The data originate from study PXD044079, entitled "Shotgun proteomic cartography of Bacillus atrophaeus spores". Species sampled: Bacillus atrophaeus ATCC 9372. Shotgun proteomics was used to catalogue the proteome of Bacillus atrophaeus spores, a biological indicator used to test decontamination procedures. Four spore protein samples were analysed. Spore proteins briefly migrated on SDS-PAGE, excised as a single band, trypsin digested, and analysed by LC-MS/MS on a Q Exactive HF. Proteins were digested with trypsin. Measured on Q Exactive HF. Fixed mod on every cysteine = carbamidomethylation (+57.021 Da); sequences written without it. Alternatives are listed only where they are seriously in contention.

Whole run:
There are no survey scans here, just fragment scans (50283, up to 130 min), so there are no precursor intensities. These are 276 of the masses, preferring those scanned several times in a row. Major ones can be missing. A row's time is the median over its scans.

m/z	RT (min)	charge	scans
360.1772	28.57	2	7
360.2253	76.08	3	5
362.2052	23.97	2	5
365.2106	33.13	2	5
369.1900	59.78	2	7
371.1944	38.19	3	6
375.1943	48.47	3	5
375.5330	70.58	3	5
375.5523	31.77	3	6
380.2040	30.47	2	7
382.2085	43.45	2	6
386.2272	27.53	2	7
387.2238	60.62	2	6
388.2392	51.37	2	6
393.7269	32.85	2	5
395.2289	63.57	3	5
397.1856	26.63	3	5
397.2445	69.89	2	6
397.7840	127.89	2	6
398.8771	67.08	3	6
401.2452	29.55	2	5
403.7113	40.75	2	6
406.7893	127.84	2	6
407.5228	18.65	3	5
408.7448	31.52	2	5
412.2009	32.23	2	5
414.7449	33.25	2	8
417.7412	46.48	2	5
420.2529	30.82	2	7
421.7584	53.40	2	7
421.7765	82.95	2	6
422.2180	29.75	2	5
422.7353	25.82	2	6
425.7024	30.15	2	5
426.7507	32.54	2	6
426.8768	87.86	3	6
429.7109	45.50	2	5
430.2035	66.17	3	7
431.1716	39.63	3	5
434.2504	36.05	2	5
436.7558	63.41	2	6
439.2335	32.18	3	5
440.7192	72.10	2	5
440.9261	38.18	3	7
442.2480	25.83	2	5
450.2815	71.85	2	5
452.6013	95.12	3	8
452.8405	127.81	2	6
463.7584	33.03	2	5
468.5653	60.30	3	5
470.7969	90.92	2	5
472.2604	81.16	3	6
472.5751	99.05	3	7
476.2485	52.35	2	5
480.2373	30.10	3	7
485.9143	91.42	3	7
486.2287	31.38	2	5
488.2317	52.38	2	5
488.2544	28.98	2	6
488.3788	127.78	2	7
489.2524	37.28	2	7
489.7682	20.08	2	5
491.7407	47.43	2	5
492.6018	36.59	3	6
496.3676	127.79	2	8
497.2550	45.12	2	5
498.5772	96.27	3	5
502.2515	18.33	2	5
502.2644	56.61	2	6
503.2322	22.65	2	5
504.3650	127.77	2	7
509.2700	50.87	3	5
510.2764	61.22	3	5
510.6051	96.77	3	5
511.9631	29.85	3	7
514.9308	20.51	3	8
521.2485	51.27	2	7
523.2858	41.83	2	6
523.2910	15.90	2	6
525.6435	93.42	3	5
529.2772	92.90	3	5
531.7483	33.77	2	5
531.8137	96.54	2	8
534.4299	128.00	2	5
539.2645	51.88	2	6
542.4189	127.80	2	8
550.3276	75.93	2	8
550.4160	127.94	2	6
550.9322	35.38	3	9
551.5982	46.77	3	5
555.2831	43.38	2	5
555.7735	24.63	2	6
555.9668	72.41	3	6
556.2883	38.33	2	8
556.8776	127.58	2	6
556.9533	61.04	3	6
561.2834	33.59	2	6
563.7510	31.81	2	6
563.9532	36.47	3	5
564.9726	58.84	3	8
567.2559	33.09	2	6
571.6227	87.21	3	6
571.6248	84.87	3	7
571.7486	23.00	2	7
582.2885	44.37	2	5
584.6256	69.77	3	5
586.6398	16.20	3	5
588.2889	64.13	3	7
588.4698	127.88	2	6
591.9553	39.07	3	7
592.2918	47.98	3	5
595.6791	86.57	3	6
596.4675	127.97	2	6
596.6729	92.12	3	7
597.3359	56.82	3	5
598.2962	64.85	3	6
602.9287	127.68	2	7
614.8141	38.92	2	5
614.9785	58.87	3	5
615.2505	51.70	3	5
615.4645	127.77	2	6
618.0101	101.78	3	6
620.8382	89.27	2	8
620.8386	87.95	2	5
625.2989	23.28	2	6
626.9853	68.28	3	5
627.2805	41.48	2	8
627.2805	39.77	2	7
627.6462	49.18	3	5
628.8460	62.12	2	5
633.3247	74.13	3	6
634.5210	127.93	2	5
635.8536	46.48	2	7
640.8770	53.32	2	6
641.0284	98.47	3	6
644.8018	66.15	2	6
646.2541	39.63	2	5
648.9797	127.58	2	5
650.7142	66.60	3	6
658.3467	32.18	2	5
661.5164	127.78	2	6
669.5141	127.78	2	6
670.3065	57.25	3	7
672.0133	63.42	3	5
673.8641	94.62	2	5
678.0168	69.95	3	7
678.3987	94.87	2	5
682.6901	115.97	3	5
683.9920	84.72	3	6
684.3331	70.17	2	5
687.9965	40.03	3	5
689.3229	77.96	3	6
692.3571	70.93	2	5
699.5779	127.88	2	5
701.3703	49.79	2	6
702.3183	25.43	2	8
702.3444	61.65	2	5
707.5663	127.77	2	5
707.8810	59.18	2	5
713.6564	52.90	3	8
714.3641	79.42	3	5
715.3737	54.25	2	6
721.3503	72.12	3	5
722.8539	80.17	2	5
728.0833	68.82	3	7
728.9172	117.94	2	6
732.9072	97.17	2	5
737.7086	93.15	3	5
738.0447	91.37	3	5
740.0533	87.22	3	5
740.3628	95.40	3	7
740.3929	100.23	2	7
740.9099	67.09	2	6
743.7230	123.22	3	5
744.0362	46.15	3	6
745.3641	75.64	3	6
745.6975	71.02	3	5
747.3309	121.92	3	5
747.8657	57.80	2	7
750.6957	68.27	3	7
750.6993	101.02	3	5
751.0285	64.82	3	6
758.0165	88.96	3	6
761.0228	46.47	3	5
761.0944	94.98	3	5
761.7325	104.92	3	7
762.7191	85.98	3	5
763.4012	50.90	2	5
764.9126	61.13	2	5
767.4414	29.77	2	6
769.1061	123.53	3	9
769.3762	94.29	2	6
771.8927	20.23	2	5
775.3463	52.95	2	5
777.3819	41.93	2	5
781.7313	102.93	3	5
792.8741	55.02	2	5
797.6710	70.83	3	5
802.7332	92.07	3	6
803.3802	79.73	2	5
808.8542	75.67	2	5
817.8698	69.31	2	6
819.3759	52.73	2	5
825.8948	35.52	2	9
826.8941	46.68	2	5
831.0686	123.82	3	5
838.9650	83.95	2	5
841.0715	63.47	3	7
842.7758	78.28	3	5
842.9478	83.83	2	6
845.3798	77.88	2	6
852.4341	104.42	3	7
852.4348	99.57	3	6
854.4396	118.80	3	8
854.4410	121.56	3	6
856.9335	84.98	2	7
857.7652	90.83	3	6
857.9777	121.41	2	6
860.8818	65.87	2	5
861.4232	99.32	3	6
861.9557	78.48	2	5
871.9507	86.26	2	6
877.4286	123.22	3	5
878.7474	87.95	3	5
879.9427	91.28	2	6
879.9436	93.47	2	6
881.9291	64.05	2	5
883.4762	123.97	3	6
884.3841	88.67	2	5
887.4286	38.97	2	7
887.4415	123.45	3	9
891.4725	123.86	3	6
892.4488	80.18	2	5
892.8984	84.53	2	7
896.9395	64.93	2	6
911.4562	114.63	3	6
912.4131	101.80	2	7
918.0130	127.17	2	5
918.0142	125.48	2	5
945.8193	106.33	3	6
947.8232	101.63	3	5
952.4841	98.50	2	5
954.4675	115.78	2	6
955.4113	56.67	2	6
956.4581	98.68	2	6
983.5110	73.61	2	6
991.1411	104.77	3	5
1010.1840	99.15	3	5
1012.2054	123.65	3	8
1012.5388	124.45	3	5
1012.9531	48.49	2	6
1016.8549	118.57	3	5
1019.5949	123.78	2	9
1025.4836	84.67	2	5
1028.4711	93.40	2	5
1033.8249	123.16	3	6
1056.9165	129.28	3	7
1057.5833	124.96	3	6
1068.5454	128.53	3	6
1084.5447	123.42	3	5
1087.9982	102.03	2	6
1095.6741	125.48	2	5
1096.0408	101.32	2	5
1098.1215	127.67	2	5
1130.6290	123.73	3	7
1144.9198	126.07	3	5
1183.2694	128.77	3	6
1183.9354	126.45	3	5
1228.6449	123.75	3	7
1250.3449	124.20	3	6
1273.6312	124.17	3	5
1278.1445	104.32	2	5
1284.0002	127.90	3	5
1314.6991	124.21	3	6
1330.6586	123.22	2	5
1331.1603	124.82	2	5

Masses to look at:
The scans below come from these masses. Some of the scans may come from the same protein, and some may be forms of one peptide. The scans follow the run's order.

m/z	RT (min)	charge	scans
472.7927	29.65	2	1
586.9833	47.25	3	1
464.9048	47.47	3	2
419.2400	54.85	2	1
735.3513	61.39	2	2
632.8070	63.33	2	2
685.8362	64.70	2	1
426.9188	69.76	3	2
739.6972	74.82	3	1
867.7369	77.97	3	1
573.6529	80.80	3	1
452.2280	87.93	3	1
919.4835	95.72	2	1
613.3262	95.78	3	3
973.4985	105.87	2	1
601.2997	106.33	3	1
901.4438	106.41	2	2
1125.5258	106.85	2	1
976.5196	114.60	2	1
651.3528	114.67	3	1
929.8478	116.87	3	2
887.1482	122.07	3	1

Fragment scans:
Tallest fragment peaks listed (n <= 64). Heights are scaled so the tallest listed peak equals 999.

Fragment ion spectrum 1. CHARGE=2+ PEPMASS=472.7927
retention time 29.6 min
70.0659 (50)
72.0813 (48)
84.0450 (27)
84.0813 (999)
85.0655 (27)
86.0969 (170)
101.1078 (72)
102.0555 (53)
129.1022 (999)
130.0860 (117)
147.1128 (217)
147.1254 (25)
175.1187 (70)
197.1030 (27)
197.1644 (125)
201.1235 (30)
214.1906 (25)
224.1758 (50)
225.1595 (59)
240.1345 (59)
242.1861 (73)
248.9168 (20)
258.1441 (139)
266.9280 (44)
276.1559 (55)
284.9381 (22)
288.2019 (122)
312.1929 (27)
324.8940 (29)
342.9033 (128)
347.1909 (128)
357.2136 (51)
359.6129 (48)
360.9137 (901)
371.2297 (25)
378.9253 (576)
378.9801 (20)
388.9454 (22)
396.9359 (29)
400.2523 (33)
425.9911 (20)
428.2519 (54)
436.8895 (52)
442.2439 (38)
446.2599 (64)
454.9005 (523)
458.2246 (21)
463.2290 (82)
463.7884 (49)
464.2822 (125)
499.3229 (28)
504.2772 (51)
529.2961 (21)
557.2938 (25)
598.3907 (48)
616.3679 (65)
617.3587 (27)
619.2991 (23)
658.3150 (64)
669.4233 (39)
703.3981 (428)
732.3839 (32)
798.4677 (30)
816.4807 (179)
Annotation:
147.1128: y1 +K
276.1559: y2 +E
347.1909: y3 +A
446.2599: y4 +V
616.3679: y6 +GL
703.3981: y7 +S
816.4807: y8 +L
242.1861: b2 +KL
499.3229: b5 +SGL
598.3907: b6 +V
669.4233: b7 +A
798.4677: b8 +E
129.1022: y1-18
130.0860: y1-17
258.1441: y2-18
428.2519: y4-18
224.1758: b2-18
225.1595: b2-17
312.1929: b3-17
101.1078: a1
214.1906: a2
463.7884: precursor-18^2+
464.2822: precursor-17^2+
357.2136: int(SGLV)
371.2297: int(LSGL)
72.0813: imm(V)
84.0450: imm(E-18)
84.0813: imm(K-17)
86.0969: imm(L/I)
102.0555: imm(E)
First choice: KLSGLVAEK [very high]
Source protein: Acyl-CoA dehydrogenase (BATR1942_02810, A0ABM5LUK9)
Likely interfering peptide: GRLDSELR/2 at m/z 473.26, with y1 175.1187, y2 288.2019, y4 504.2772, y5 619.2991, b6 658.3150, y6 732.3839

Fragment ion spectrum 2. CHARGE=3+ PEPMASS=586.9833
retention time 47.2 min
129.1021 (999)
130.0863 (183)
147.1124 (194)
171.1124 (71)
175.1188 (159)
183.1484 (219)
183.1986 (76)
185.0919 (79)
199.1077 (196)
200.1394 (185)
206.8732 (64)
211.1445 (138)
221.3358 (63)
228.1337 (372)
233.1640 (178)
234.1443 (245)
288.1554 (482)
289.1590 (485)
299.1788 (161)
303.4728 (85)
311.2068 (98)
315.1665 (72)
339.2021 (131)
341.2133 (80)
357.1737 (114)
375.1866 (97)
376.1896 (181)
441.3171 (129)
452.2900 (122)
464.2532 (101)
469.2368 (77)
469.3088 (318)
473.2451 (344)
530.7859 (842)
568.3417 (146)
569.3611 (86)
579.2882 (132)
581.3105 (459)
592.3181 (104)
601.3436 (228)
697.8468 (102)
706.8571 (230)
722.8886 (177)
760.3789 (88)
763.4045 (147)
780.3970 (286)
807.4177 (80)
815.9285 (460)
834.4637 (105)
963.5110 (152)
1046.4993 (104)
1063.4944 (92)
Annotation:
147.1124: y1 +K
234.1443: y2 +S
601.3436: y11^2+
722.8886: y13^2+ +QN[+0.9840]
780.3970: y14^2+ +D
815.9285: y15^2+ +A
200.1394: b2 +KA
315.1665: b3 +D
706.8571: b13^2+
763.4045: b14^2+ +L
129.1021: y1-18
130.0863: y1-17
807.4177: y15-17^2+
697.8468: b13-18^2+
581.3105: precursor-17^3+
228.1337: int(GGI)
First choice: KADQN[+0.9840]GGIRLETQLSK [high]; KADQ[+0.9840]NGGIRLETQLSK [very low]
Source protein: Acyl-CoA dehydrogenase (BATR1942_02810, A0ABM5LUK9)

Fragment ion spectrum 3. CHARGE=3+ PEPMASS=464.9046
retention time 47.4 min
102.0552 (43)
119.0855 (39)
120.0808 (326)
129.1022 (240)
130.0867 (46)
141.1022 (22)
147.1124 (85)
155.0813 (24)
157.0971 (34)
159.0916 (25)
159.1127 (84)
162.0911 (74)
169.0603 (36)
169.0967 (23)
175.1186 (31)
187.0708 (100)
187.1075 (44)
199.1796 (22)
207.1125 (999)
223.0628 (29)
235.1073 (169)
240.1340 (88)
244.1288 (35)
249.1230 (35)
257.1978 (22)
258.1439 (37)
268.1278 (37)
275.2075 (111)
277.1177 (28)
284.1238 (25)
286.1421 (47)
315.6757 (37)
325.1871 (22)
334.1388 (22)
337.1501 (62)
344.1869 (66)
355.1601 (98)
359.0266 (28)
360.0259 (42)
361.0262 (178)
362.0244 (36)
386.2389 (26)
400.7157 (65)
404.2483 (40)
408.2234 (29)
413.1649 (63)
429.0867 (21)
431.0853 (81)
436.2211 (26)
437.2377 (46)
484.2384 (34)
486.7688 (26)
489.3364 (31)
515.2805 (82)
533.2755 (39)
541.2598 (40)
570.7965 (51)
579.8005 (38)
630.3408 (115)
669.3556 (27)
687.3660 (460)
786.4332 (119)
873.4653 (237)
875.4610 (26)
Annotation:
147.1124: y1 +K
275.2075: y2 +K
404.2483: y3 +E
630.3408: y5 +PE
315.6757: y5^2+
687.3660: y6 +G
344.1869: y6^2+
786.4332: y7 +V
873.4653: y8 +S
437.2377: y8^2+
486.7688: y9^2+ +V
515.2805: y10^2+ +G
579.8005: y11^2+ +E
235.1073: b2 +SF
129.1022: y1-18
130.0867: y1-17
257.1978: y2-18
386.2389: y3-18
258.1439: y4-18^2+
669.3556: y6-18
570.7965: y11-18^2+
207.1125: a2
155.0813: int(GP)
157.0971: int(GV)
159.1127: int(VS-28)
169.0603: int(EG-18)
169.0967: int(VS-18)
187.0708: int(EG)
187.1075: int(VS)
244.1288: int(GVS)
249.1230: int(FE-28)
277.1177: int(FE)
284.1238: int(GPE)
334.1388: int(FEG)
413.1649: int(GPEE)
484.2384: int(PEEK)
102.0552: imm(E)
120.0808: imm(F)
First choice: SFEGVSVGPEEKK [very high]
Source protein: Acyl-CoA dehydrogenase (BATR1942_02810, A0ABM5LUK9)

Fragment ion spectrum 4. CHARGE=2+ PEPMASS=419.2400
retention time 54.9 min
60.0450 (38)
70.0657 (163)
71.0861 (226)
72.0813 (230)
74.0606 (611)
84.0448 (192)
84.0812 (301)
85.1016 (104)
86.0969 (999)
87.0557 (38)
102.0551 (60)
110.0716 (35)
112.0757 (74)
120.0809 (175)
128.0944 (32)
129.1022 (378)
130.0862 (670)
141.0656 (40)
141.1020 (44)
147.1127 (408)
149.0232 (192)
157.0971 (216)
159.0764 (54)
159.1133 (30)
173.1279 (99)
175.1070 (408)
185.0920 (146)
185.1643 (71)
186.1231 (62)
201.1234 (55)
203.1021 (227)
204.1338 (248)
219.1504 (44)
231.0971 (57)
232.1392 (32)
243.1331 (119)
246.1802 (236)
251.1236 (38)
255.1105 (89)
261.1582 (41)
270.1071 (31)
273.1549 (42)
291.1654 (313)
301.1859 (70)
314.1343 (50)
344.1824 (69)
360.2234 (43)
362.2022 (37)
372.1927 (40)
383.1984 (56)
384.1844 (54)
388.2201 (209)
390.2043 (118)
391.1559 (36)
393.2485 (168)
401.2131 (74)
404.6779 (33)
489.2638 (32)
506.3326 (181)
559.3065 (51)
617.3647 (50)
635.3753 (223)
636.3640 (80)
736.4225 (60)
Annotation:
147.1127: y1 +K
246.1802: y2 +V
393.2485: y3 +F
506.3326: y4 +L
635.3753: y5 +E
736.4225: y6 +T
203.1021: b2 +TT
129.1022: y1-18
130.0862: y1-17
617.3647: y5-18
185.0920: b2-18
314.1343: b3-18
74.0606: a1
175.1070: a2
231.0971: int(TE)
243.1331: int(EL)
261.1582: int(LF)
344.1824: int(TEL)
372.1927: int(ELF-18)
390.2043: int(ELF)
72.0813: imm(V)
84.0448: imm(E-18)
84.0812: imm(K-17)
86.0969: imm(L/I)
102.0551: imm(E)
120.0809: imm(F)
First choice: TTELFVK [very high]
Source protein: Acyl-CoA dehydrogenase (BATR1942_02810, A0ABM5LUK9)

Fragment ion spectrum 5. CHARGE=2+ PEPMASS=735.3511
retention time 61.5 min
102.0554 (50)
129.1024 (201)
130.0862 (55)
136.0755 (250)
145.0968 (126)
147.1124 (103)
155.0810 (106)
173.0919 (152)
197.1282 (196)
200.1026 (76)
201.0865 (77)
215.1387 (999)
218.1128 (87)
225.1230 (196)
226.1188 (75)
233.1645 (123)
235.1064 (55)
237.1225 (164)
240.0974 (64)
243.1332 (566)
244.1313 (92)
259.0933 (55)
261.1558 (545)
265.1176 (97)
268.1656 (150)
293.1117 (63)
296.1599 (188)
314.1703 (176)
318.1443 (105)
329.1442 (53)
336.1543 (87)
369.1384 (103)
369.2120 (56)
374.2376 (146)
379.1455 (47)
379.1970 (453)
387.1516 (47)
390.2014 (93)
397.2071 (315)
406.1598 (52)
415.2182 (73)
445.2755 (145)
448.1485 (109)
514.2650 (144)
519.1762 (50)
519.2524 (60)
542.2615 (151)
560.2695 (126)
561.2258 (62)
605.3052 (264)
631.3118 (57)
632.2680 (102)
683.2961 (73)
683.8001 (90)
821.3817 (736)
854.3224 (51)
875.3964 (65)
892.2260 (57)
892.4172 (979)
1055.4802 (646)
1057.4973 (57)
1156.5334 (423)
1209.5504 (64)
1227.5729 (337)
Annotation:
147.1124: y1 +K
261.1558: y2 +N
374.2376: y3 +I
445.2755: y4 +A
605.3052: y5 +C
821.3817: y7 +SE
892.4172: y8 +A
1055.4802: y9 +Y
1156.5334: y10 +T
1227.5729: y11 +A
243.1332: b2 +EL
314.1703: b3 +A
415.2182: b4 +T
1209.5504: b11
129.1024: y1-18
130.0862: y1-17
244.1313: y2-17
875.3964: y8-17
225.1230: b2-18
296.1599: b3-18
397.2071: b4-18
560.2695: b5-18
631.3118: b6-18
102.0554: a1
215.1387: a2
145.0968: int(AT-28)
155.0810: int(AT-18)
173.0919: int(AT)
235.1064: int(YA)
237.1225: int(TY-28)
265.1176: int(TY)
318.1443: int(ATY-18)
336.1543: int(ATY)
448.1485: int(ASEC)
136.0755: imm(Y)
First choice: ELATYASECAINK [very high]
Source protein: Acyl-CoA dehydrogenase (BATR1942_02810, A0ABM5LUK9)

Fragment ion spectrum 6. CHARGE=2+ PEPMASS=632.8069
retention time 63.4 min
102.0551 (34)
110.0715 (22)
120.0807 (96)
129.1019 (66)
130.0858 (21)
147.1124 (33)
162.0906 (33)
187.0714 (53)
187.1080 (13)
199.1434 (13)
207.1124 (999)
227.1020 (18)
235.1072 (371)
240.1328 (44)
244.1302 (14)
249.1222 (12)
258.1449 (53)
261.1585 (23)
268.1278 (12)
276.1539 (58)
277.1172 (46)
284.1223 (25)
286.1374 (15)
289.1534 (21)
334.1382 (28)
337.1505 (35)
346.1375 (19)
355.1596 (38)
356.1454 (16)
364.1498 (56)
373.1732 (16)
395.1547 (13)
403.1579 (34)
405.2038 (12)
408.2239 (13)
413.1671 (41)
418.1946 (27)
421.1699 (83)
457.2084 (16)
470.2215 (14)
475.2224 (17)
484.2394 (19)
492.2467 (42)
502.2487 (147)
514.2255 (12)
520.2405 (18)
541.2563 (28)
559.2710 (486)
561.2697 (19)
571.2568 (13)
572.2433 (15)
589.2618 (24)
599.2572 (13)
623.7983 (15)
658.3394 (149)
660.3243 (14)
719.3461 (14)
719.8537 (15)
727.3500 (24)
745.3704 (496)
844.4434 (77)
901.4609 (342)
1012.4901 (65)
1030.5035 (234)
Against scan 3, the neutral mass is about 128.09 Da lighter. Shared peaks include scan 3's b2 and y1. Shifted by that mass: that scan's y3 to 276.1539 (y2 here), y5 to 502.2487 (y4 here), y6 to 559.2710 (y5 here), y7 to 658.3394 (y6 here), y8 to 745.3704 (y7 here).
Annotation:
147.1124: y1 +K
276.1539: y2 +E
502.2487: y4 +PE
559.2710: y5 +G
658.3394: y6 +V
745.3704: y7 +S
844.4434: y8 +V
901.4609: y9 +G
1030.5035: y10 +E
235.1072: b2 +SF
364.1498: b3 +E
421.1699: b4 +G
520.2405: b5 +V
129.1019: y1-18
130.0858: y1-17
258.1449: y2-18
484.2394: y4-18
541.2563: y5-18
1012.4901: y10-18
346.1375: b3-18
403.1579: b4-18
589.2618: b6-18
207.1124: a2
492.2467: a5
623.7983: precursor-18^2+
187.0714: int(EG)
187.1080: int(VS)
227.1020: int(PE)
244.1302: int(GVS)
249.1222: int(FE-28)
268.1278: int(EGV-18)
277.1172: int(FE)
284.1223: int(GPE)
286.1374: int(EGV)
334.1382: int(FEG)
356.1454: int(PEE)
373.1732: int(EGVS)
413.1671: int(GPEE)
102.0551: imm(E)
120.0807: imm(F)
First choice: SFEGVSVGPEEK [very high]
Source protein: Acyl-CoA dehydrogenase (BATR1942_02810, A0ABM5LUK9)

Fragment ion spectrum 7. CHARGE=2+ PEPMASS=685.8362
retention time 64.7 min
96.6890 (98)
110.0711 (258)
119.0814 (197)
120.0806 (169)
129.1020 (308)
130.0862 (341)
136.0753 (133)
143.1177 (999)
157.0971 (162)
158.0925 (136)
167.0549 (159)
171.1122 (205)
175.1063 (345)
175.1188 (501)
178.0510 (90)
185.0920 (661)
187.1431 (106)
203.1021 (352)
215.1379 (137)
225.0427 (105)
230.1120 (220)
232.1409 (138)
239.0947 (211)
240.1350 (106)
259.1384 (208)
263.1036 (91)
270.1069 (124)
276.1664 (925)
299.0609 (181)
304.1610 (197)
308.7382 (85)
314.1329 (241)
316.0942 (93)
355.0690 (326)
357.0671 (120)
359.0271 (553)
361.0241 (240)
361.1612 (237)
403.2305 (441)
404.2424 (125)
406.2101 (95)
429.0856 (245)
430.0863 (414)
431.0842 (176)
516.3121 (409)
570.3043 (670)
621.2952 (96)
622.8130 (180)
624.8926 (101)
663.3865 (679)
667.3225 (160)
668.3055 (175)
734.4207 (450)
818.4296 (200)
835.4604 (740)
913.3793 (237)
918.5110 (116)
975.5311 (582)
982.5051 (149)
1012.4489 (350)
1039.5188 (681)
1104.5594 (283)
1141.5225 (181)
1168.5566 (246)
Annotation:
175.1188: y1 +R
304.1610: y2 +E
403.2305: y3 +V
516.3121: y4 +I
663.3865: y5 +F
734.4207: y6 +A
835.4604: y7 +T
982.5051: y8 +M[+15.9949]
1039.5188: y9 +G
1168.5566: y10 +E
203.1021: b2 +TT
158.0925: y1-17
818.4296: y7-17
1104.5594: y10-64
185.0920: b2-18
314.1329: b3-18
175.1063: a2
120.0806: imm(F)
First choice: TTEGM[+15.9949]TAFIVER [very high]
Source protein: Acyl-CoA dehydrogenase (BATR1942_02810, A0ABM5LUK9)

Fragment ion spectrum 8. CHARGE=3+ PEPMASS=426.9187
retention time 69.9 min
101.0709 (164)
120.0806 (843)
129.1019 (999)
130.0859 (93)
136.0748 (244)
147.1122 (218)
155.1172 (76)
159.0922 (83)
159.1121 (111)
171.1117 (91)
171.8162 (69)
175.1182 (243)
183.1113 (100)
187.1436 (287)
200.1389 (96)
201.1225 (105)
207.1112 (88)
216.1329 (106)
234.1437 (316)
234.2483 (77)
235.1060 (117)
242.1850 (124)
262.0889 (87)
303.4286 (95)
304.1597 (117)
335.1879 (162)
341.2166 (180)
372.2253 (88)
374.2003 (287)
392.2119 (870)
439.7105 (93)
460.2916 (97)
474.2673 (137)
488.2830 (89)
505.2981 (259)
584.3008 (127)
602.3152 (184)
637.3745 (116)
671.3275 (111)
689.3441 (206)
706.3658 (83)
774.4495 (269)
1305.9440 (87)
Annotation:
147.1122: y1 +K
234.1437: y2 +S
335.1879: y3 +T
392.2119: y4 +G
505.2981: y5 +I
706.3658: y7 +SN
242.1850: b2 +LK
774.4495: b7
129.1019: y1-18
130.0859: y1-17
216.1329: y2-18
159.0922: y3-18^2+
374.2003: y4-18
602.3152: y6-17
689.3441: y7-17
171.1117: int(IG)
207.1112: int(FS-28)
235.1060: int(FS)
460.2916: int(KLAF)
120.0806: imm(F)
First choice: LKLAFSNIGTSK [very high]
Source protein: Acyl-CoA dehydrogenase (BATR1942_02810, A0ABM5LUK9)

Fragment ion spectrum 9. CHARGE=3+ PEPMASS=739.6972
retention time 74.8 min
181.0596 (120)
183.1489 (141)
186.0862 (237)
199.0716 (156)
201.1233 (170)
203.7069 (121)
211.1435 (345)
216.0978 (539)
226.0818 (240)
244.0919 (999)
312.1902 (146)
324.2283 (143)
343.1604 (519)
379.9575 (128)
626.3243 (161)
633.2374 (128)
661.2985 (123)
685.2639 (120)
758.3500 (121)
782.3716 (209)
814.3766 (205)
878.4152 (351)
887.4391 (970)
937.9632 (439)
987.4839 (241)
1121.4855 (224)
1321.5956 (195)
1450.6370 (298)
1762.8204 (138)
Annotation:
626.3243: y5
878.4152: y7 +HD
1121.4855: y9 +DQ
1321.5956: y11 +SI
661.2985: y11^2+
1450.6370: y12 +E
782.3716: y13^2+ +I
887.4391: y15^2+ +PL
937.9632: y16^2+ +T
987.4839: y17^2+ +V
244.0919: b2 +NE
343.1604: b3 +V
226.0818: b2-18
216.0978: a2
183.1489: int(PL-28)
201.1233: int(VT)
211.1435: int(PL)
312.1902: int(TPL)
324.2283: int(PLI)
First choice: NEVTPLIESIDQHDHENVK [very high]
Source protein: Acyl-CoA dehydrogenase (BATR1942_02810, A0ABM5LUK9)

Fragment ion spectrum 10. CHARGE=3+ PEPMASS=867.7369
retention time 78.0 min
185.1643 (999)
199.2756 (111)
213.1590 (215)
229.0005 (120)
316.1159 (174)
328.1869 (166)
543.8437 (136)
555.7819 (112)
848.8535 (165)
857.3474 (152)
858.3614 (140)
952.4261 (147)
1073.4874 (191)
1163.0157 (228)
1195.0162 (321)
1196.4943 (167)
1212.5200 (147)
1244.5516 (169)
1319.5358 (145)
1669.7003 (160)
Annotation:
952.4261: y7
1319.5358: y10 +GYM[+15.9949]
1195.0162: y20^2+
1244.5516: y21^2+ +V
213.1590: b2 +IV
328.1869: b3 +D
858.3614: y14-18^2+
1163.0157: y20-64^2+
185.1643: a2
First choice: IVDEAVQIHGGYGYM[+15.9949]QEYEVER [low]
Source protein: Acyl-CoA dehydrogenase (BATR1942_02810, A0ABM5LUK9), if the peptide is right

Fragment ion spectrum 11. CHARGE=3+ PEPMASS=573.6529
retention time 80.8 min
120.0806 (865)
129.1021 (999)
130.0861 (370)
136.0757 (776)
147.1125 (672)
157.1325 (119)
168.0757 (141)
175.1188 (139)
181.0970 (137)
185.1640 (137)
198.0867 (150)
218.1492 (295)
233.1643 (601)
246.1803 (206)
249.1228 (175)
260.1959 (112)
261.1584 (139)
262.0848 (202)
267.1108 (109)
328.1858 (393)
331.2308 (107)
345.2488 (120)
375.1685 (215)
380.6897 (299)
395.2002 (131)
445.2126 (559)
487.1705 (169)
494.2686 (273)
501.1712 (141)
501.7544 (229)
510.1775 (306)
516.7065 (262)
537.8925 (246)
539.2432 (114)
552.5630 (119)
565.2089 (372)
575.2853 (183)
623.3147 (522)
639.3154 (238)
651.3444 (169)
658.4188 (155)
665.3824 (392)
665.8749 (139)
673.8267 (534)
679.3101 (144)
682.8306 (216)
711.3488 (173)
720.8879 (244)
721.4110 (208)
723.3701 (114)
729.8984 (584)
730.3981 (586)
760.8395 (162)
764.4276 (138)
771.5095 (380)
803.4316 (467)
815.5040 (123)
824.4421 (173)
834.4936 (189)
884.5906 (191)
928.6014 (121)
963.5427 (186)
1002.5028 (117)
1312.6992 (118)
Annotation:
147.1125: y1 +K
218.1492: y2 +A
331.2308: y3 +I
815.5040: y7
928.6014: y8 +I
665.3824: y12^2+
729.8984: y13^2+ +E
803.4316: y14^2+ +F
261.1584: b2 +IF
129.1021: y1-18
130.0861: y1-17
1312.6992: y12-17
720.8879: y13-18^2+
233.1643: a2
120.0806: imm(F)
730.3981: y13^2+ isotope
First choice: IFEGTNEINRLTIAK [very high]
Source protein: Acyl-CoA dehydrogenase (BATR1942_02810, A0ABM5LUK9)

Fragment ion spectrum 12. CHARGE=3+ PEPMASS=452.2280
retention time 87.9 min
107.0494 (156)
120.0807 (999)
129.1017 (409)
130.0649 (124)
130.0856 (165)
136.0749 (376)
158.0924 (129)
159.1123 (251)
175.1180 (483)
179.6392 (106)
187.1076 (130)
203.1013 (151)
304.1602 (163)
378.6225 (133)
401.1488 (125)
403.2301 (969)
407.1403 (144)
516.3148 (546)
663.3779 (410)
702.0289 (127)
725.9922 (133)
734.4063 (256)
Relative to scan 7, this peptide measures about 16.00 Da lighter. Shared peaks include that scan's b2, y1, y2, y3, y4 and y5.
Annotation:
175.1180: y1 +R
304.1602: y2 +E
403.2301: y3 +V
516.3148: y4 +I
663.3779: y5 +F
203.1013: b2 +TT
158.0924: y1-17
120.0807: imm(F)
First choice: TTEGMTAFIVER [very high]
Source protein: Acyl-CoA dehydrogenase (BATR1942_02810, A0ABM5LUK9)

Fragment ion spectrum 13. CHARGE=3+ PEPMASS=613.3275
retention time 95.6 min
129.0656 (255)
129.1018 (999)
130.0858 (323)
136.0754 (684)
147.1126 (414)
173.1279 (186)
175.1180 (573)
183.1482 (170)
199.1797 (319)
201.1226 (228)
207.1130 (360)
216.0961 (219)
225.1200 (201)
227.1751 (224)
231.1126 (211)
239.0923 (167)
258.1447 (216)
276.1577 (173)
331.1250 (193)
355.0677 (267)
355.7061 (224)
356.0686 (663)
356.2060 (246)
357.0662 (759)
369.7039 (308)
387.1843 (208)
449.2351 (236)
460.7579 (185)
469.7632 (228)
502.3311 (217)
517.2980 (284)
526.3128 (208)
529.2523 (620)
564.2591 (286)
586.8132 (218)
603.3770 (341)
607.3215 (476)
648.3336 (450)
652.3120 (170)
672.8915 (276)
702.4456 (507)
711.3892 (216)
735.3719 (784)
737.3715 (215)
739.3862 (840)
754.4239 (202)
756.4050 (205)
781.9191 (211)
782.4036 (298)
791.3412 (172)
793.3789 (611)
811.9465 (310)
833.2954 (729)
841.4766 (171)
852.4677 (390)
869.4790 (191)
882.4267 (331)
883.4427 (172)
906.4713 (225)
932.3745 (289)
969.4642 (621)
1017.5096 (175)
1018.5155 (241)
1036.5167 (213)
Annotation:
147.1126: y1 +K
276.1577: y2 +E
517.2980: y4 +IQ
648.3336: y5 +M
735.3719: y6 +S
882.4267: y7 +F
969.4642: y8 +S
756.4050: b6
781.9191: b13^2+
129.1018: y1-18
130.0858: y1-17
258.1447: y2-18
387.1843: y3-17
529.2523: b4-17
739.3862: b6-17
369.7039: b6-18^2+
852.4677: b7-17
469.7632: b8-18^2+
586.8132: b10-18^2+
607.3215: precursor-18^3+
First choice: QFNRPIISFSMIQEK [very high]
Source protein: Acyl-CoA dehydrogenase (BATR1942_02810, A0ABM5LUK9)

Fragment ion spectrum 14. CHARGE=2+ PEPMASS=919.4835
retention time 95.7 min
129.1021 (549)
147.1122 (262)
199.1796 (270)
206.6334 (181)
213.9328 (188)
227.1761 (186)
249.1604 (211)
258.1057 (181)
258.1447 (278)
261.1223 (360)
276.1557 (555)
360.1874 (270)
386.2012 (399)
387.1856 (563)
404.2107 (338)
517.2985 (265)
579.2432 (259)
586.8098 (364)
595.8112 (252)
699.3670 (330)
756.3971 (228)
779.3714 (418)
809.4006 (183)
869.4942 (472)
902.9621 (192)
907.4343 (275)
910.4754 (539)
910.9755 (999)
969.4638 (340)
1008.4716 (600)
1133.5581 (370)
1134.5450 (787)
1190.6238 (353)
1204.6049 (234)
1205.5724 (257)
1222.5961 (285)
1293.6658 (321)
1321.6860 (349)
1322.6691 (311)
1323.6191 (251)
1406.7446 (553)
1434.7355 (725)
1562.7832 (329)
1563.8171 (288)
The same neutral mass as scan 13, in a different charge state and at about the same time. The peaks in common include scan 13's b6, y1, y2, y4 and y8.
Annotation:
147.1122: y1 +K
276.1557: y2 +E
404.2107: y3 +Q
517.2985: y4 +I
969.4638: y8
756.3971: b6
869.4942: b7 +I
1190.6238: b10 +SFS
595.8112: b10^2+
1321.6860: b11 +M
1434.7355: b12 +I
1562.7832: b13 +Q
129.1021: y1-18
258.1447: y2-18
386.2012: y3-18
387.1856: y3-17
586.8098: b10-18^2+
1293.6658: a11
1406.7446: a12
910.4754: precursor-18^2+
910.9755: precursor-17^2+
199.1796: int(II-28)
227.1761: int(II)
258.1057: int(QE)
First choice: QFNRPIISFSMIQEK [high]
Source protein: Acyl-CoA dehydrogenase (BATR1942_02810, A0ABM5LUK9)

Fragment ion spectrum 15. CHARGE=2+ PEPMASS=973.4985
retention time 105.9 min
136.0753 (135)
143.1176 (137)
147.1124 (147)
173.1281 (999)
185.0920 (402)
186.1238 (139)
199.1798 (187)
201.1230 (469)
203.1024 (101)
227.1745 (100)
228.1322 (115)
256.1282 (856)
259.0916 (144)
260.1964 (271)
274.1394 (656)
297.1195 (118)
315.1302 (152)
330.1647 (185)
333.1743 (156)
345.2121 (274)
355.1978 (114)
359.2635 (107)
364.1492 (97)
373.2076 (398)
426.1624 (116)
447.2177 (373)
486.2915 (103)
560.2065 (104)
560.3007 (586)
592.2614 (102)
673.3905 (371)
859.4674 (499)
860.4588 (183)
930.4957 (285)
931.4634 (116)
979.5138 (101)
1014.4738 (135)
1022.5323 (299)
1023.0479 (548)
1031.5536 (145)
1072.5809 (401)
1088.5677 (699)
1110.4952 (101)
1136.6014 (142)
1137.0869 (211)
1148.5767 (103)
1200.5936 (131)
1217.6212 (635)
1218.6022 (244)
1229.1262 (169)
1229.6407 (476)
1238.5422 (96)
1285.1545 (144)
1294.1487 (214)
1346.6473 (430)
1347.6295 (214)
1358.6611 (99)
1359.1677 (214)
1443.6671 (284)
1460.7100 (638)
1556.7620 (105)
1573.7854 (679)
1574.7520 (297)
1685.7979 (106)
Annotation:
147.1124: y1 +K
333.1743: y3 +GE
447.2177: y4 +N
560.3007: y5 +L
673.3905: y6 +I
859.4674: y7 +W
930.4957: y8 +A
1031.5536: y9 +T
1088.5677: y10 +G
1217.6212: y11 +E
1346.6473: y12 +E
1460.7100: y13 +N
1573.7854: y14 +L
203.1024: b2 +TT
274.1394: b3 +A
373.2076: b4 +V
486.2915: b5 +L
1200.5936: y11-17
1443.6671: y13-17
1556.7620: y14-17
185.0920: b2-18
256.1282: b3-18
355.1978: b4-18
345.2121: a4
199.1798: int(IL-28)
227.1745: int(IL)
228.1322: int(LN)
259.0916: int(EE)
First choice: TTAVLNEEGTAWILNGEK [very high]
Source protein: Acyl-CoA dehydrogenase (BATR1942_02810, A0ABM5LUK9)

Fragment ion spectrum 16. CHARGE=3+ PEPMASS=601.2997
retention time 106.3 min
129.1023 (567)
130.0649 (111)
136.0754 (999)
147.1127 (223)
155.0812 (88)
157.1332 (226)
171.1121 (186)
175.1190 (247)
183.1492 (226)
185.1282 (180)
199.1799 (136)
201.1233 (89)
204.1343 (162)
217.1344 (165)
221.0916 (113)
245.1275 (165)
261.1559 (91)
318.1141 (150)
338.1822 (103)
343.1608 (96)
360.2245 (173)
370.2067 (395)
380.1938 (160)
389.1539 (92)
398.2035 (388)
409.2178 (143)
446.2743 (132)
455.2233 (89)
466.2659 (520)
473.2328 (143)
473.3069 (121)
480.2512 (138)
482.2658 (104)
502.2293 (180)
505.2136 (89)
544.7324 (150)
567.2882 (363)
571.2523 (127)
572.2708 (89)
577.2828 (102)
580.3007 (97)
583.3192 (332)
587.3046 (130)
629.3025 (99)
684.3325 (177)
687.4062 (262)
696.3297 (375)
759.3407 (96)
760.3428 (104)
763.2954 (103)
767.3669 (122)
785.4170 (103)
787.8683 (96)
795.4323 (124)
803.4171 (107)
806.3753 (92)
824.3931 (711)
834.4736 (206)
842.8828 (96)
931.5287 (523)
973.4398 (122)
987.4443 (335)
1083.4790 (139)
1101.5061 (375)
Annotation:
175.1190: y1 +R
338.1822: y2 +Y
409.2178: y3 +A
480.2512: y4 +A
567.2882: y5 +S
696.3297: y6 +E
767.3669: y7 +A
824.3931: y8 +G
987.4443: y9 +Y
185.1282: b2 +IA
502.2293: b5 +DMA
806.3753: y8-18
684.3325: b7-18
157.1332: a2
318.1141: int(ADM)
136.0754: imm(Y)
First choice: IADMAISIYGAESAAYR [very high]
Source protein: Acyl-CoA dehydrogenase (BATR1942_02810, A0ABM5LUK9)

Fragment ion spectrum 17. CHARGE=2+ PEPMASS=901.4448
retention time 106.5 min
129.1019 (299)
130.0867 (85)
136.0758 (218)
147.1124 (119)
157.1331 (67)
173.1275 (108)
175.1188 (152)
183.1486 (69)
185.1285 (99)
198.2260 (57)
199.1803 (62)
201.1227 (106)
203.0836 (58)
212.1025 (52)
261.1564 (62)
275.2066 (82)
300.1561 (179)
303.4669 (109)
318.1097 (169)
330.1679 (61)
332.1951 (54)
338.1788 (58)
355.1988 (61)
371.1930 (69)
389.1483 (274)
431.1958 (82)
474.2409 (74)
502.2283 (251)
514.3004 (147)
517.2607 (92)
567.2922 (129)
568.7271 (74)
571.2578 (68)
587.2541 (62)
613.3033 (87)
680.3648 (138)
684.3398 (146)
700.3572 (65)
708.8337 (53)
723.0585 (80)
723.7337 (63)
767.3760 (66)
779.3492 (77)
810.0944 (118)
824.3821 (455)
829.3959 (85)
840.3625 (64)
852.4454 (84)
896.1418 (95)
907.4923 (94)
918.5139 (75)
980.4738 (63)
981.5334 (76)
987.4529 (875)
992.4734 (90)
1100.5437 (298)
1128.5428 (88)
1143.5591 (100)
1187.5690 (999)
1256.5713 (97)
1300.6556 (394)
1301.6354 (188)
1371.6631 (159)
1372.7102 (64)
Same neutral mass as scan 16, in a different charge state and at about the same time. The peaks in common include scan 16's b2, b5, y1, y2, y5, y7, y8 and y9.
Annotation:
175.1188: y1 +R
338.1788: y2 +Y
567.2922: y5 +SAA
767.3760: y7 +AE
824.3821: y8 +G
987.4529: y9 +Y
1100.5437: y10 +I
1187.5690: y11 +S
1300.6556: y12 +I
1371.6631: y13 +A
185.1285: b2 +IA
300.1561: b3 +D
431.1958: b4 +M
502.2283: b5 +A
684.3398: b7-18
157.1331: a2
474.2409: a5
173.1275: int(IS-28)
201.1227: int(IS)
203.0836: int(MA)
318.1097: int(ADM)
389.1483: int(ADMA)
136.0758: imm(Y)
First choice: IADMAISIYGAESAAYR [very high]
Source protein: Acyl-CoA dehydrogenase (BATR1942_02810, A0ABM5LUK9)

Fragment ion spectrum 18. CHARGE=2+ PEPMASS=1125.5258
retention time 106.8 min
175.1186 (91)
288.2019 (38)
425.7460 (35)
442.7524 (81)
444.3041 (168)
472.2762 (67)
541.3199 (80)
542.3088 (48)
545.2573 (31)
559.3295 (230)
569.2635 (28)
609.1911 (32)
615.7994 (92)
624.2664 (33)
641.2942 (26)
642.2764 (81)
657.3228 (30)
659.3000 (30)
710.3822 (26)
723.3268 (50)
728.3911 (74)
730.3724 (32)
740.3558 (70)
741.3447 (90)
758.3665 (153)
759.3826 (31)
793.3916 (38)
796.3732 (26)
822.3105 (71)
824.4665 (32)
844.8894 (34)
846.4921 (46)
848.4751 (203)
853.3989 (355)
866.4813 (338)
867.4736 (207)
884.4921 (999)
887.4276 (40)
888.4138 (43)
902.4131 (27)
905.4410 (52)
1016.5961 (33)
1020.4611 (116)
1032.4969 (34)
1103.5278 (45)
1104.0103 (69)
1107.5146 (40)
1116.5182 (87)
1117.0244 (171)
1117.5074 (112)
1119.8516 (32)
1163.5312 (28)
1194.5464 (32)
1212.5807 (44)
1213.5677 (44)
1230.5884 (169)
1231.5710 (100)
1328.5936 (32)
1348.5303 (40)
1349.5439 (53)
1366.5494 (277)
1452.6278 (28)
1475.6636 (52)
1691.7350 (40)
Annotation:
175.1186: y1 +R
288.2019: y2 +L
444.3041: y3 +R
559.3295: y4 +D
884.4921: y7 +PLD
1230.5884: y10 +CAD
615.7994: y10^2+
796.3732: y13^2+ +VFD
853.3989: y14^2+ +N
545.2573: b6
659.3000: b7 +N
758.3665: b8 +V
905.4410: b9 +F
1020.4611: b10 +D
1366.5494: b13 +CAD
1691.7350: b16 +PLD
541.3199: y4-18
542.3088: y4-17
657.3228: y5-17
866.4813: y7-18
867.4736: y7-17
1212.5807: y10-18
1213.5677: y10-17
1328.5936: y11-17
1475.6636: y12-17
844.8894: y14-17^2+
641.2942: b7-18
642.2764: b7-17
740.3558: b8-18
741.3447: b8-17
887.4276: b9-18
888.4138: b9-17
1348.5303: b13-18
1349.5439: b13-17
730.3724: a8
1116.5182: precursor-18^2+
1117.0244: precursor-17^2+
710.3822: int(PLDDRL)
First choice: TAGSLDNVFDCADPLDDRLR [very high]
Source protein: Acyl-CoA dehydrogenase (BATR1942_02810, A0ABM5LUK9)

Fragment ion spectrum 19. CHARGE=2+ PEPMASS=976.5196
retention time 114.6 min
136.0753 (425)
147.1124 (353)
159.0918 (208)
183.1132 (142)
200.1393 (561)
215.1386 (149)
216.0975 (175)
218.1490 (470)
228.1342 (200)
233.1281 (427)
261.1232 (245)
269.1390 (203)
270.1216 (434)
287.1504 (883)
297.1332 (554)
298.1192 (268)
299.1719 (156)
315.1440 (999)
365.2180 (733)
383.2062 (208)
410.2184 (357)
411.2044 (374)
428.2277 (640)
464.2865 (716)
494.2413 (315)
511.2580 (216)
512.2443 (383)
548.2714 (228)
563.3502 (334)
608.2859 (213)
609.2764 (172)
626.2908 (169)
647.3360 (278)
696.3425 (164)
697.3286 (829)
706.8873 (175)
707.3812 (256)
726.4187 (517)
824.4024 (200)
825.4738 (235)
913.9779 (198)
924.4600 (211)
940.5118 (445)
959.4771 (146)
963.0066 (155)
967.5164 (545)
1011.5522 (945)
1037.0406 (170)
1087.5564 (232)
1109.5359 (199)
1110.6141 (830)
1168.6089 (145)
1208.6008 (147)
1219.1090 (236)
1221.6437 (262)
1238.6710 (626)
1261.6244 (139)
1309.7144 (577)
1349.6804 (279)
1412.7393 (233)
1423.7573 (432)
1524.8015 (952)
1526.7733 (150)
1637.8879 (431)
Annotation:
147.1124: y1 +K
218.1490: y2 +A
365.2180: y3 +F
464.2865: y4 +V
563.3502: y5 +V
726.4187: y6 +Y
825.4738: y7 +V
940.5118: y8 +D
1011.5522: y9 +A
1110.6141: y10 +V
1238.6710: y11 +Q
1309.7144: y12 +A
1423.7573: y13 +N
1524.8015: y14 +T
1637.8879: y15 +I
315.1440: b2 +QW
428.2277: b3 +I
200.1393: y2-18
1221.6437: y11-17
297.1332: b2-18
298.1192: b2-17
410.2184: b3-18
411.2044: b3-17
511.2580: b4-18
512.2443: b4-17
626.2908: b5-17
696.3425: b6-18
697.3286: b6-17
824.4024: b7-18
924.4600: b8-17
1109.5359: b10-18
1208.6008: b11-18
287.1504: a2
967.5164: precursor-18^2+
215.1386: int(IT)
216.0975: int(TN)
228.1342: int(QV)
299.1719: int(AQV)
136.0753: imm(Y)
159.0918: imm(W)
First choice: QWITNAQVADVYVVFAK [very high]
Source protein: Acyl-CoA dehydrogenase (BATR1942_02810, A0ABM5LUK9)

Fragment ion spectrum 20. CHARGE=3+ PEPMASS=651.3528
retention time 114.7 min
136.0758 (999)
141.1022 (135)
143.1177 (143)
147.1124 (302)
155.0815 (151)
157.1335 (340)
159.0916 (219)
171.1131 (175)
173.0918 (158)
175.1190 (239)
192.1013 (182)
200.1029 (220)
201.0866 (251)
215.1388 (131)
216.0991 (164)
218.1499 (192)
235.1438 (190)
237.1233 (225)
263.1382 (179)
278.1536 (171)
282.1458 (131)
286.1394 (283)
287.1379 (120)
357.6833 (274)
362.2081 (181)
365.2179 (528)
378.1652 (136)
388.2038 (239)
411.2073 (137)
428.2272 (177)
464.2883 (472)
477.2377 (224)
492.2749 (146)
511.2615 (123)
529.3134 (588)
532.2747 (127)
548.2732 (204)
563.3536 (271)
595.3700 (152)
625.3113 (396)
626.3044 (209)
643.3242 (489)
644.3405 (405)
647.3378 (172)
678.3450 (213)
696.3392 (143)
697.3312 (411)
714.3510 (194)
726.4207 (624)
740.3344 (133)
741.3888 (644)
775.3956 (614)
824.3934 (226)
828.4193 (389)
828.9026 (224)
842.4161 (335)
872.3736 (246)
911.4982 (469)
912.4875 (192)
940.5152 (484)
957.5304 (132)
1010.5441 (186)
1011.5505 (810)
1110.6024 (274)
Same neutral mass as scan 19, at another charge and at about the same time. Recurring here: that scan's y1, y2, y3, y4, y5, y6, y8 and y9.
Annotation:
147.1124: y1 +K
218.1499: y2 +A
365.2179: y3 +F
464.2883: y4 +V
563.3536: y5 +V
726.4207: y6 +Y
940.5152: y8 +DV
1011.5505: y9 +A
912.4875: y16^2+
428.2272: b3 +QWI
643.3242: b5 +TN
714.3510: b6 +A
842.4161: b7 +Q
411.2073: b3-17
511.2615: b4-18
625.3113: b5-18
696.3392: b6-18
697.3312: b6-17
824.3934: b7-18
143.1177: int(VA-28)
171.1131: int(VA)
200.1029: int(AQ)
215.1388: int(IT)
216.0991: int(TN)
235.1438: int(VY-28)
263.1382: int(VY)
286.1394: int(VAD)
362.2081: int(VYV)
378.1652: int(DVY)
477.2377: int(DVYV)
136.0758: imm(Y)
159.0916: imm(W)
First choice: QWITNAQVADVYVVFAK [high]
Source protein: Acyl-CoA dehydrogenase (BATR1942_02810, A0ABM5LUK9)

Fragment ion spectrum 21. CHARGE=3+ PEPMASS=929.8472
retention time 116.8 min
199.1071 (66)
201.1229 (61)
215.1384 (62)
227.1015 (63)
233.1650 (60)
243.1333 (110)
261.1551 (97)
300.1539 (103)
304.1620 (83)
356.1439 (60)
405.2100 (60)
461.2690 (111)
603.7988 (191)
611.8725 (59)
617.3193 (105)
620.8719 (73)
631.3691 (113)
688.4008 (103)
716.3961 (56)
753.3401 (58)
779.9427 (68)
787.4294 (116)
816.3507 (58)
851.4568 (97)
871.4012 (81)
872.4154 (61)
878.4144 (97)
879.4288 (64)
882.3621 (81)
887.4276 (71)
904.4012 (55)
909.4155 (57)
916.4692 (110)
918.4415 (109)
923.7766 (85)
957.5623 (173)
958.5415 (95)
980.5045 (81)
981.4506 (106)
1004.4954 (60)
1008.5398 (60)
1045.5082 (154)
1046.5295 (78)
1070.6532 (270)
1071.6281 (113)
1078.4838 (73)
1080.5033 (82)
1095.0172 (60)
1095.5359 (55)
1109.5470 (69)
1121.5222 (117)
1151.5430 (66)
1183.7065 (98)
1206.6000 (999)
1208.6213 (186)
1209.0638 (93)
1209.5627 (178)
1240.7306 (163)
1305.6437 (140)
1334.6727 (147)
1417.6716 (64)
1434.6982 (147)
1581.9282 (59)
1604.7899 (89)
Annotation:
261.1551: y2 +NK
461.2690: y4 +SL
631.3691: y6 +GL
688.4008: y7 +G
851.4568: y8 +Y
980.5045: y9 +E
1109.5470: y10 +E
1206.6000: y11 +P
603.7988: y11^2+
1305.6437: y12 +V
1434.6982: y13 +E
1604.7899: y15 +GI
716.3961: b7
787.4294: b8 +A
957.5623: b10 +LG
1070.6532: b11 +L
1183.7065: b12 +L
1240.7306: b13 +G
620.8719: b13^2+
1581.9282: b16 +IEV
1417.6716: y13-17
611.8725: b13-18^2+
199.1071: int(PE-28)
201.1229: int(LS)
215.1384: int(IE-28)
227.1015: int(PE)
243.1333: int(IE)
300.1539: int(GIE)
356.1439: int(PEE)
First choice: KLFQAAGALGLLGIEVPEEYGGLSLNK [very high]
Source protein: Acyl-CoA dehydrogenase (BATR1942_02810, A0ABM5LUK9)

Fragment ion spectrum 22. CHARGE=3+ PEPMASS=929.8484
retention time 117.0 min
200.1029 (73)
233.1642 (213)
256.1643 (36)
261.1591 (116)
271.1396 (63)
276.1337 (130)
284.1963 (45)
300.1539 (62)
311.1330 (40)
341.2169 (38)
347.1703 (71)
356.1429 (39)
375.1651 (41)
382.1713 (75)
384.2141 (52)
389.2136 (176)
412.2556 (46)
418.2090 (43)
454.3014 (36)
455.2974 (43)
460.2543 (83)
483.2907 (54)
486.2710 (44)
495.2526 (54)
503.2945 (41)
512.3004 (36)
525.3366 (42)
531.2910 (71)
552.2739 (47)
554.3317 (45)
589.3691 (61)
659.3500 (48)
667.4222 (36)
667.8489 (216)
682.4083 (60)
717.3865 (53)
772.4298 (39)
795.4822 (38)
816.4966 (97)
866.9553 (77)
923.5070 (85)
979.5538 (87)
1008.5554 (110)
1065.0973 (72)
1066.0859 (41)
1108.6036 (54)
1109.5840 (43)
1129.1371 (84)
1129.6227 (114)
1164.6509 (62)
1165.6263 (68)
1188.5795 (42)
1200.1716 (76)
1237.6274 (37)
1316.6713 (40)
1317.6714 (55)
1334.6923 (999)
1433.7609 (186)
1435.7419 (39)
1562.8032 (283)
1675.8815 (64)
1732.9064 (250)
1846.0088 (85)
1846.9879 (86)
Annotation:
589.3691: y5
816.4966: y8 +GGL
979.5538: y9 +Y
1108.6036: y10 +E
1237.6274: y11 +E
1334.6923: y12 +P
667.8489: y12^2+
1433.7609: y13 +V
717.3865: y13^2+
1562.8032: y14 +E
1675.8815: y15 +I
1732.9064: y16 +G
866.9553: y16^2+
1846.0088: y17 +L
923.5070: y17^2+
1008.5554: y19^2+ +GL
1065.0973: y20^2+ +L
1129.1371: y22^2+ +GA
1164.6509: y23^2+ +A
1200.1716: y24^2+ +A
261.1591: b2 +LF
389.2136: b3 +Q
460.2543: b4 +A
531.2910: b5 +A
659.3500: b7 +GA
772.4298: b8 +L
1316.6713: y12-18
1317.6714: y12-17
233.1642: a2
503.2945: a5
200.1029: int(QA)
271.1396: int(QAA)
276.1337: int(FQ)
284.1963: int(LGL)
300.1539: int(GIE)
341.2169: int(GLLG)
347.1703: int(FQA)
356.1429: int(PEE)
418.2090: int(FQAA)
First choice: LFQAAGALGLLGIEVPEEYGGLSLNKK [very high]
Source protein: Acyl-CoA dehydrogenase (BATR1942_02810, A0ABM5LUK9)

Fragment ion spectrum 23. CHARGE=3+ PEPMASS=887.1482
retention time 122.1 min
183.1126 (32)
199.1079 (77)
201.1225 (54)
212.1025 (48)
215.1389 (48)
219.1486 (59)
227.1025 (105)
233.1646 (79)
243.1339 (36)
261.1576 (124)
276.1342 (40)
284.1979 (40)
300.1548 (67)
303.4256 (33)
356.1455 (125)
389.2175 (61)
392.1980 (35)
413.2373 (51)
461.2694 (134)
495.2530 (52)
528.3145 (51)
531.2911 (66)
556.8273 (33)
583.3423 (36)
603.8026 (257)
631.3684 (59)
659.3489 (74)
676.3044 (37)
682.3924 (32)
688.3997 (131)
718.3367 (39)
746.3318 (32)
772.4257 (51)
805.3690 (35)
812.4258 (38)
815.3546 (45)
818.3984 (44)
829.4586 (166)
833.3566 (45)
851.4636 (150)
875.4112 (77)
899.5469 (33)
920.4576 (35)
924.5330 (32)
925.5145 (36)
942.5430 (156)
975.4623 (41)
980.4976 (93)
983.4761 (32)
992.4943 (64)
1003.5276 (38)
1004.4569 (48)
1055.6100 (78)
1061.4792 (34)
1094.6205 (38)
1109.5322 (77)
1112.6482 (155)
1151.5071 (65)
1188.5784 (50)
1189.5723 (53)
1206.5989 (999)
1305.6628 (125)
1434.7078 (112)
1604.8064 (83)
Compared with scan 21, this peptide measures about 128.10 Da lighter. Recurring here: scan 21's y8, y9, y10, y11, y11^2+, y12, y13 and y15. Shifted by that mass: that scan's b10 to 829.4586 (b9 here), b11 to 942.5430 (b10 here), b12 to 1055.6100 (b11 here), b13 to 1112.6482 (b12 here).
Annotation:
461.2694: y4
631.3684: y6 +GL
688.3997: y7 +G
851.4636: y8 +Y
980.4976: y9 +E
1109.5322: y10 +E
1206.5989: y11 +P
603.8026: y11^2+
1305.6628: y12 +V
1434.7078: y13 +E
1604.8064: y15 +GI
261.1576: b2 +LF
389.2175: b3 +Q
531.2911: b5 +AA
659.3489: b7 +GA
772.4257: b8 +L
829.4586: b9 +G
942.5430: b10 +L
1055.6100: b11 +L
1112.6482: b12 +G
1188.5784: y11-18
1189.5723: y11-17
812.4258: b9-17
924.5330: b10-18
925.5145: b10-17
1094.6205: b12-18
233.1646: a2
183.1126: int(LS-18)
199.1079: int(PE-28)
201.1225: int(LS)
215.1389: int(IE-28)
227.1025: int(PE)
243.1339: int(IE)
276.1342: int(FQ)
284.1979: int(LGL)
300.1548: int(GIE)
356.1455: int(PEE)
413.2373: int(LGIE)
First choice: LFQAAGALGLLGIEVPEEYGGLSLNK [very high]
Source protein: Acyl-CoA dehydrogenase (BATR1942_02810, A0ABM5LUK9)

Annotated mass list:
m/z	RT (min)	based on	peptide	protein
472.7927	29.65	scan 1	KLSGLVAEK	Acyl-CoA dehydrogenase (A0ABM5LUK9)
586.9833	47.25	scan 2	KADQN[+0.9840]GGIRLETQLSK (site uncertain)	Acyl-CoA dehydrogenase (A0ABM5LUK9)
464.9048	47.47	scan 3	SFEGVSVGPEEKK	Acyl-CoA dehydrogenase (A0ABM5LUK9)
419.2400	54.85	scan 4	TTELFVK	Acyl-CoA dehydrogenase (A0ABM5LUK9)
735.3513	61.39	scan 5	ELATYASECAINK	Acyl-CoA dehydrogenase (A0ABM5LUK9)
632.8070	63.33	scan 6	SFEGVSVGPEEK	Acyl-CoA dehydrogenase (A0ABM5LUK9)
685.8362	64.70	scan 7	TTEGM[+15.9949]TAFIVER	Acyl-CoA dehydrogenase (A0ABM5LUK9)
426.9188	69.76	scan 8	LKLAFSNIGTSK	Acyl-CoA dehydrogenase (A0ABM5LUK9)
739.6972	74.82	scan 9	NEVTPLIESIDQHDHENVK	Acyl-CoA dehydrogenase (A0ABM5LUK9)
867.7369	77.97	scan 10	IVDEAVQIHGGYGYM[+15.9949]QEYEVER (uncertain)	Acyl-CoA dehydrogenase (A0ABM5LUK9), if the peptide is right
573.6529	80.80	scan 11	IFEGTNEINRLTIAK	Acyl-CoA dehydrogenase (A0ABM5LUK9)
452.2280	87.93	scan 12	TTEGMTAFIVER	Acyl-CoA dehydrogenase (A0ABM5LUK9)
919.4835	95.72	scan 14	QFNRPIISFSMIQEK	Acyl-CoA dehydrogenase (A0ABM5LUK9)
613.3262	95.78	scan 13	QFNRPIISFSMIQEK	Acyl-CoA dehydrogenase (A0ABM5LUK9)
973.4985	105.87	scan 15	TTAVLNEEGTAWILNGEK	Acyl-CoA dehydrogenase (A0ABM5LUK9)
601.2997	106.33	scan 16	IADMAISIYGAESAAYR	Acyl-CoA dehydrogenase (A0ABM5LUK9)
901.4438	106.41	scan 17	IADMAISIYGAESAAYR	Acyl-CoA dehydrogenase (A0ABM5LUK9)
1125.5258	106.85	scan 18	TAGSLDNVFDCADPLDDRLR	Acyl-CoA dehydrogenase (A0ABM5LUK9)
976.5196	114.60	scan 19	QWITNAQVADVYVVFAK	Acyl-CoA dehydrogenase (A0ABM5LUK9)
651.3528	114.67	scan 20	QWITNAQVADVYVVFAK	Acyl-CoA dehydrogenase (A0ABM5LUK9)
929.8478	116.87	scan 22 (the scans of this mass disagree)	LFQAAGALGLLGIEVPEEYGGLSLNKK	Acyl-CoA dehydrogenase (A0ABM5LUK9)
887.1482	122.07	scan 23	LFQAAGALGLLGIEVPEEYGGLSLNK	Acyl-CoA dehydrogenase (A0ABM5LUK9)

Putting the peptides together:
- Scans 1, 2, 3, 4, 5, 6, 7, 8, 9, 11, 12, 13, 14, 15, 16, 17, 18, 19, 20, 21, 22 and 23: 18 peptides of Acyl-CoA dehydrogenase (BATR1942_02810, A0ABM5LUK9). These scans cover residues 38-99, 162-221, 264-275, 290-354, 395-409 and 414-429 of its 571 residues. Scan 10 may belong here too.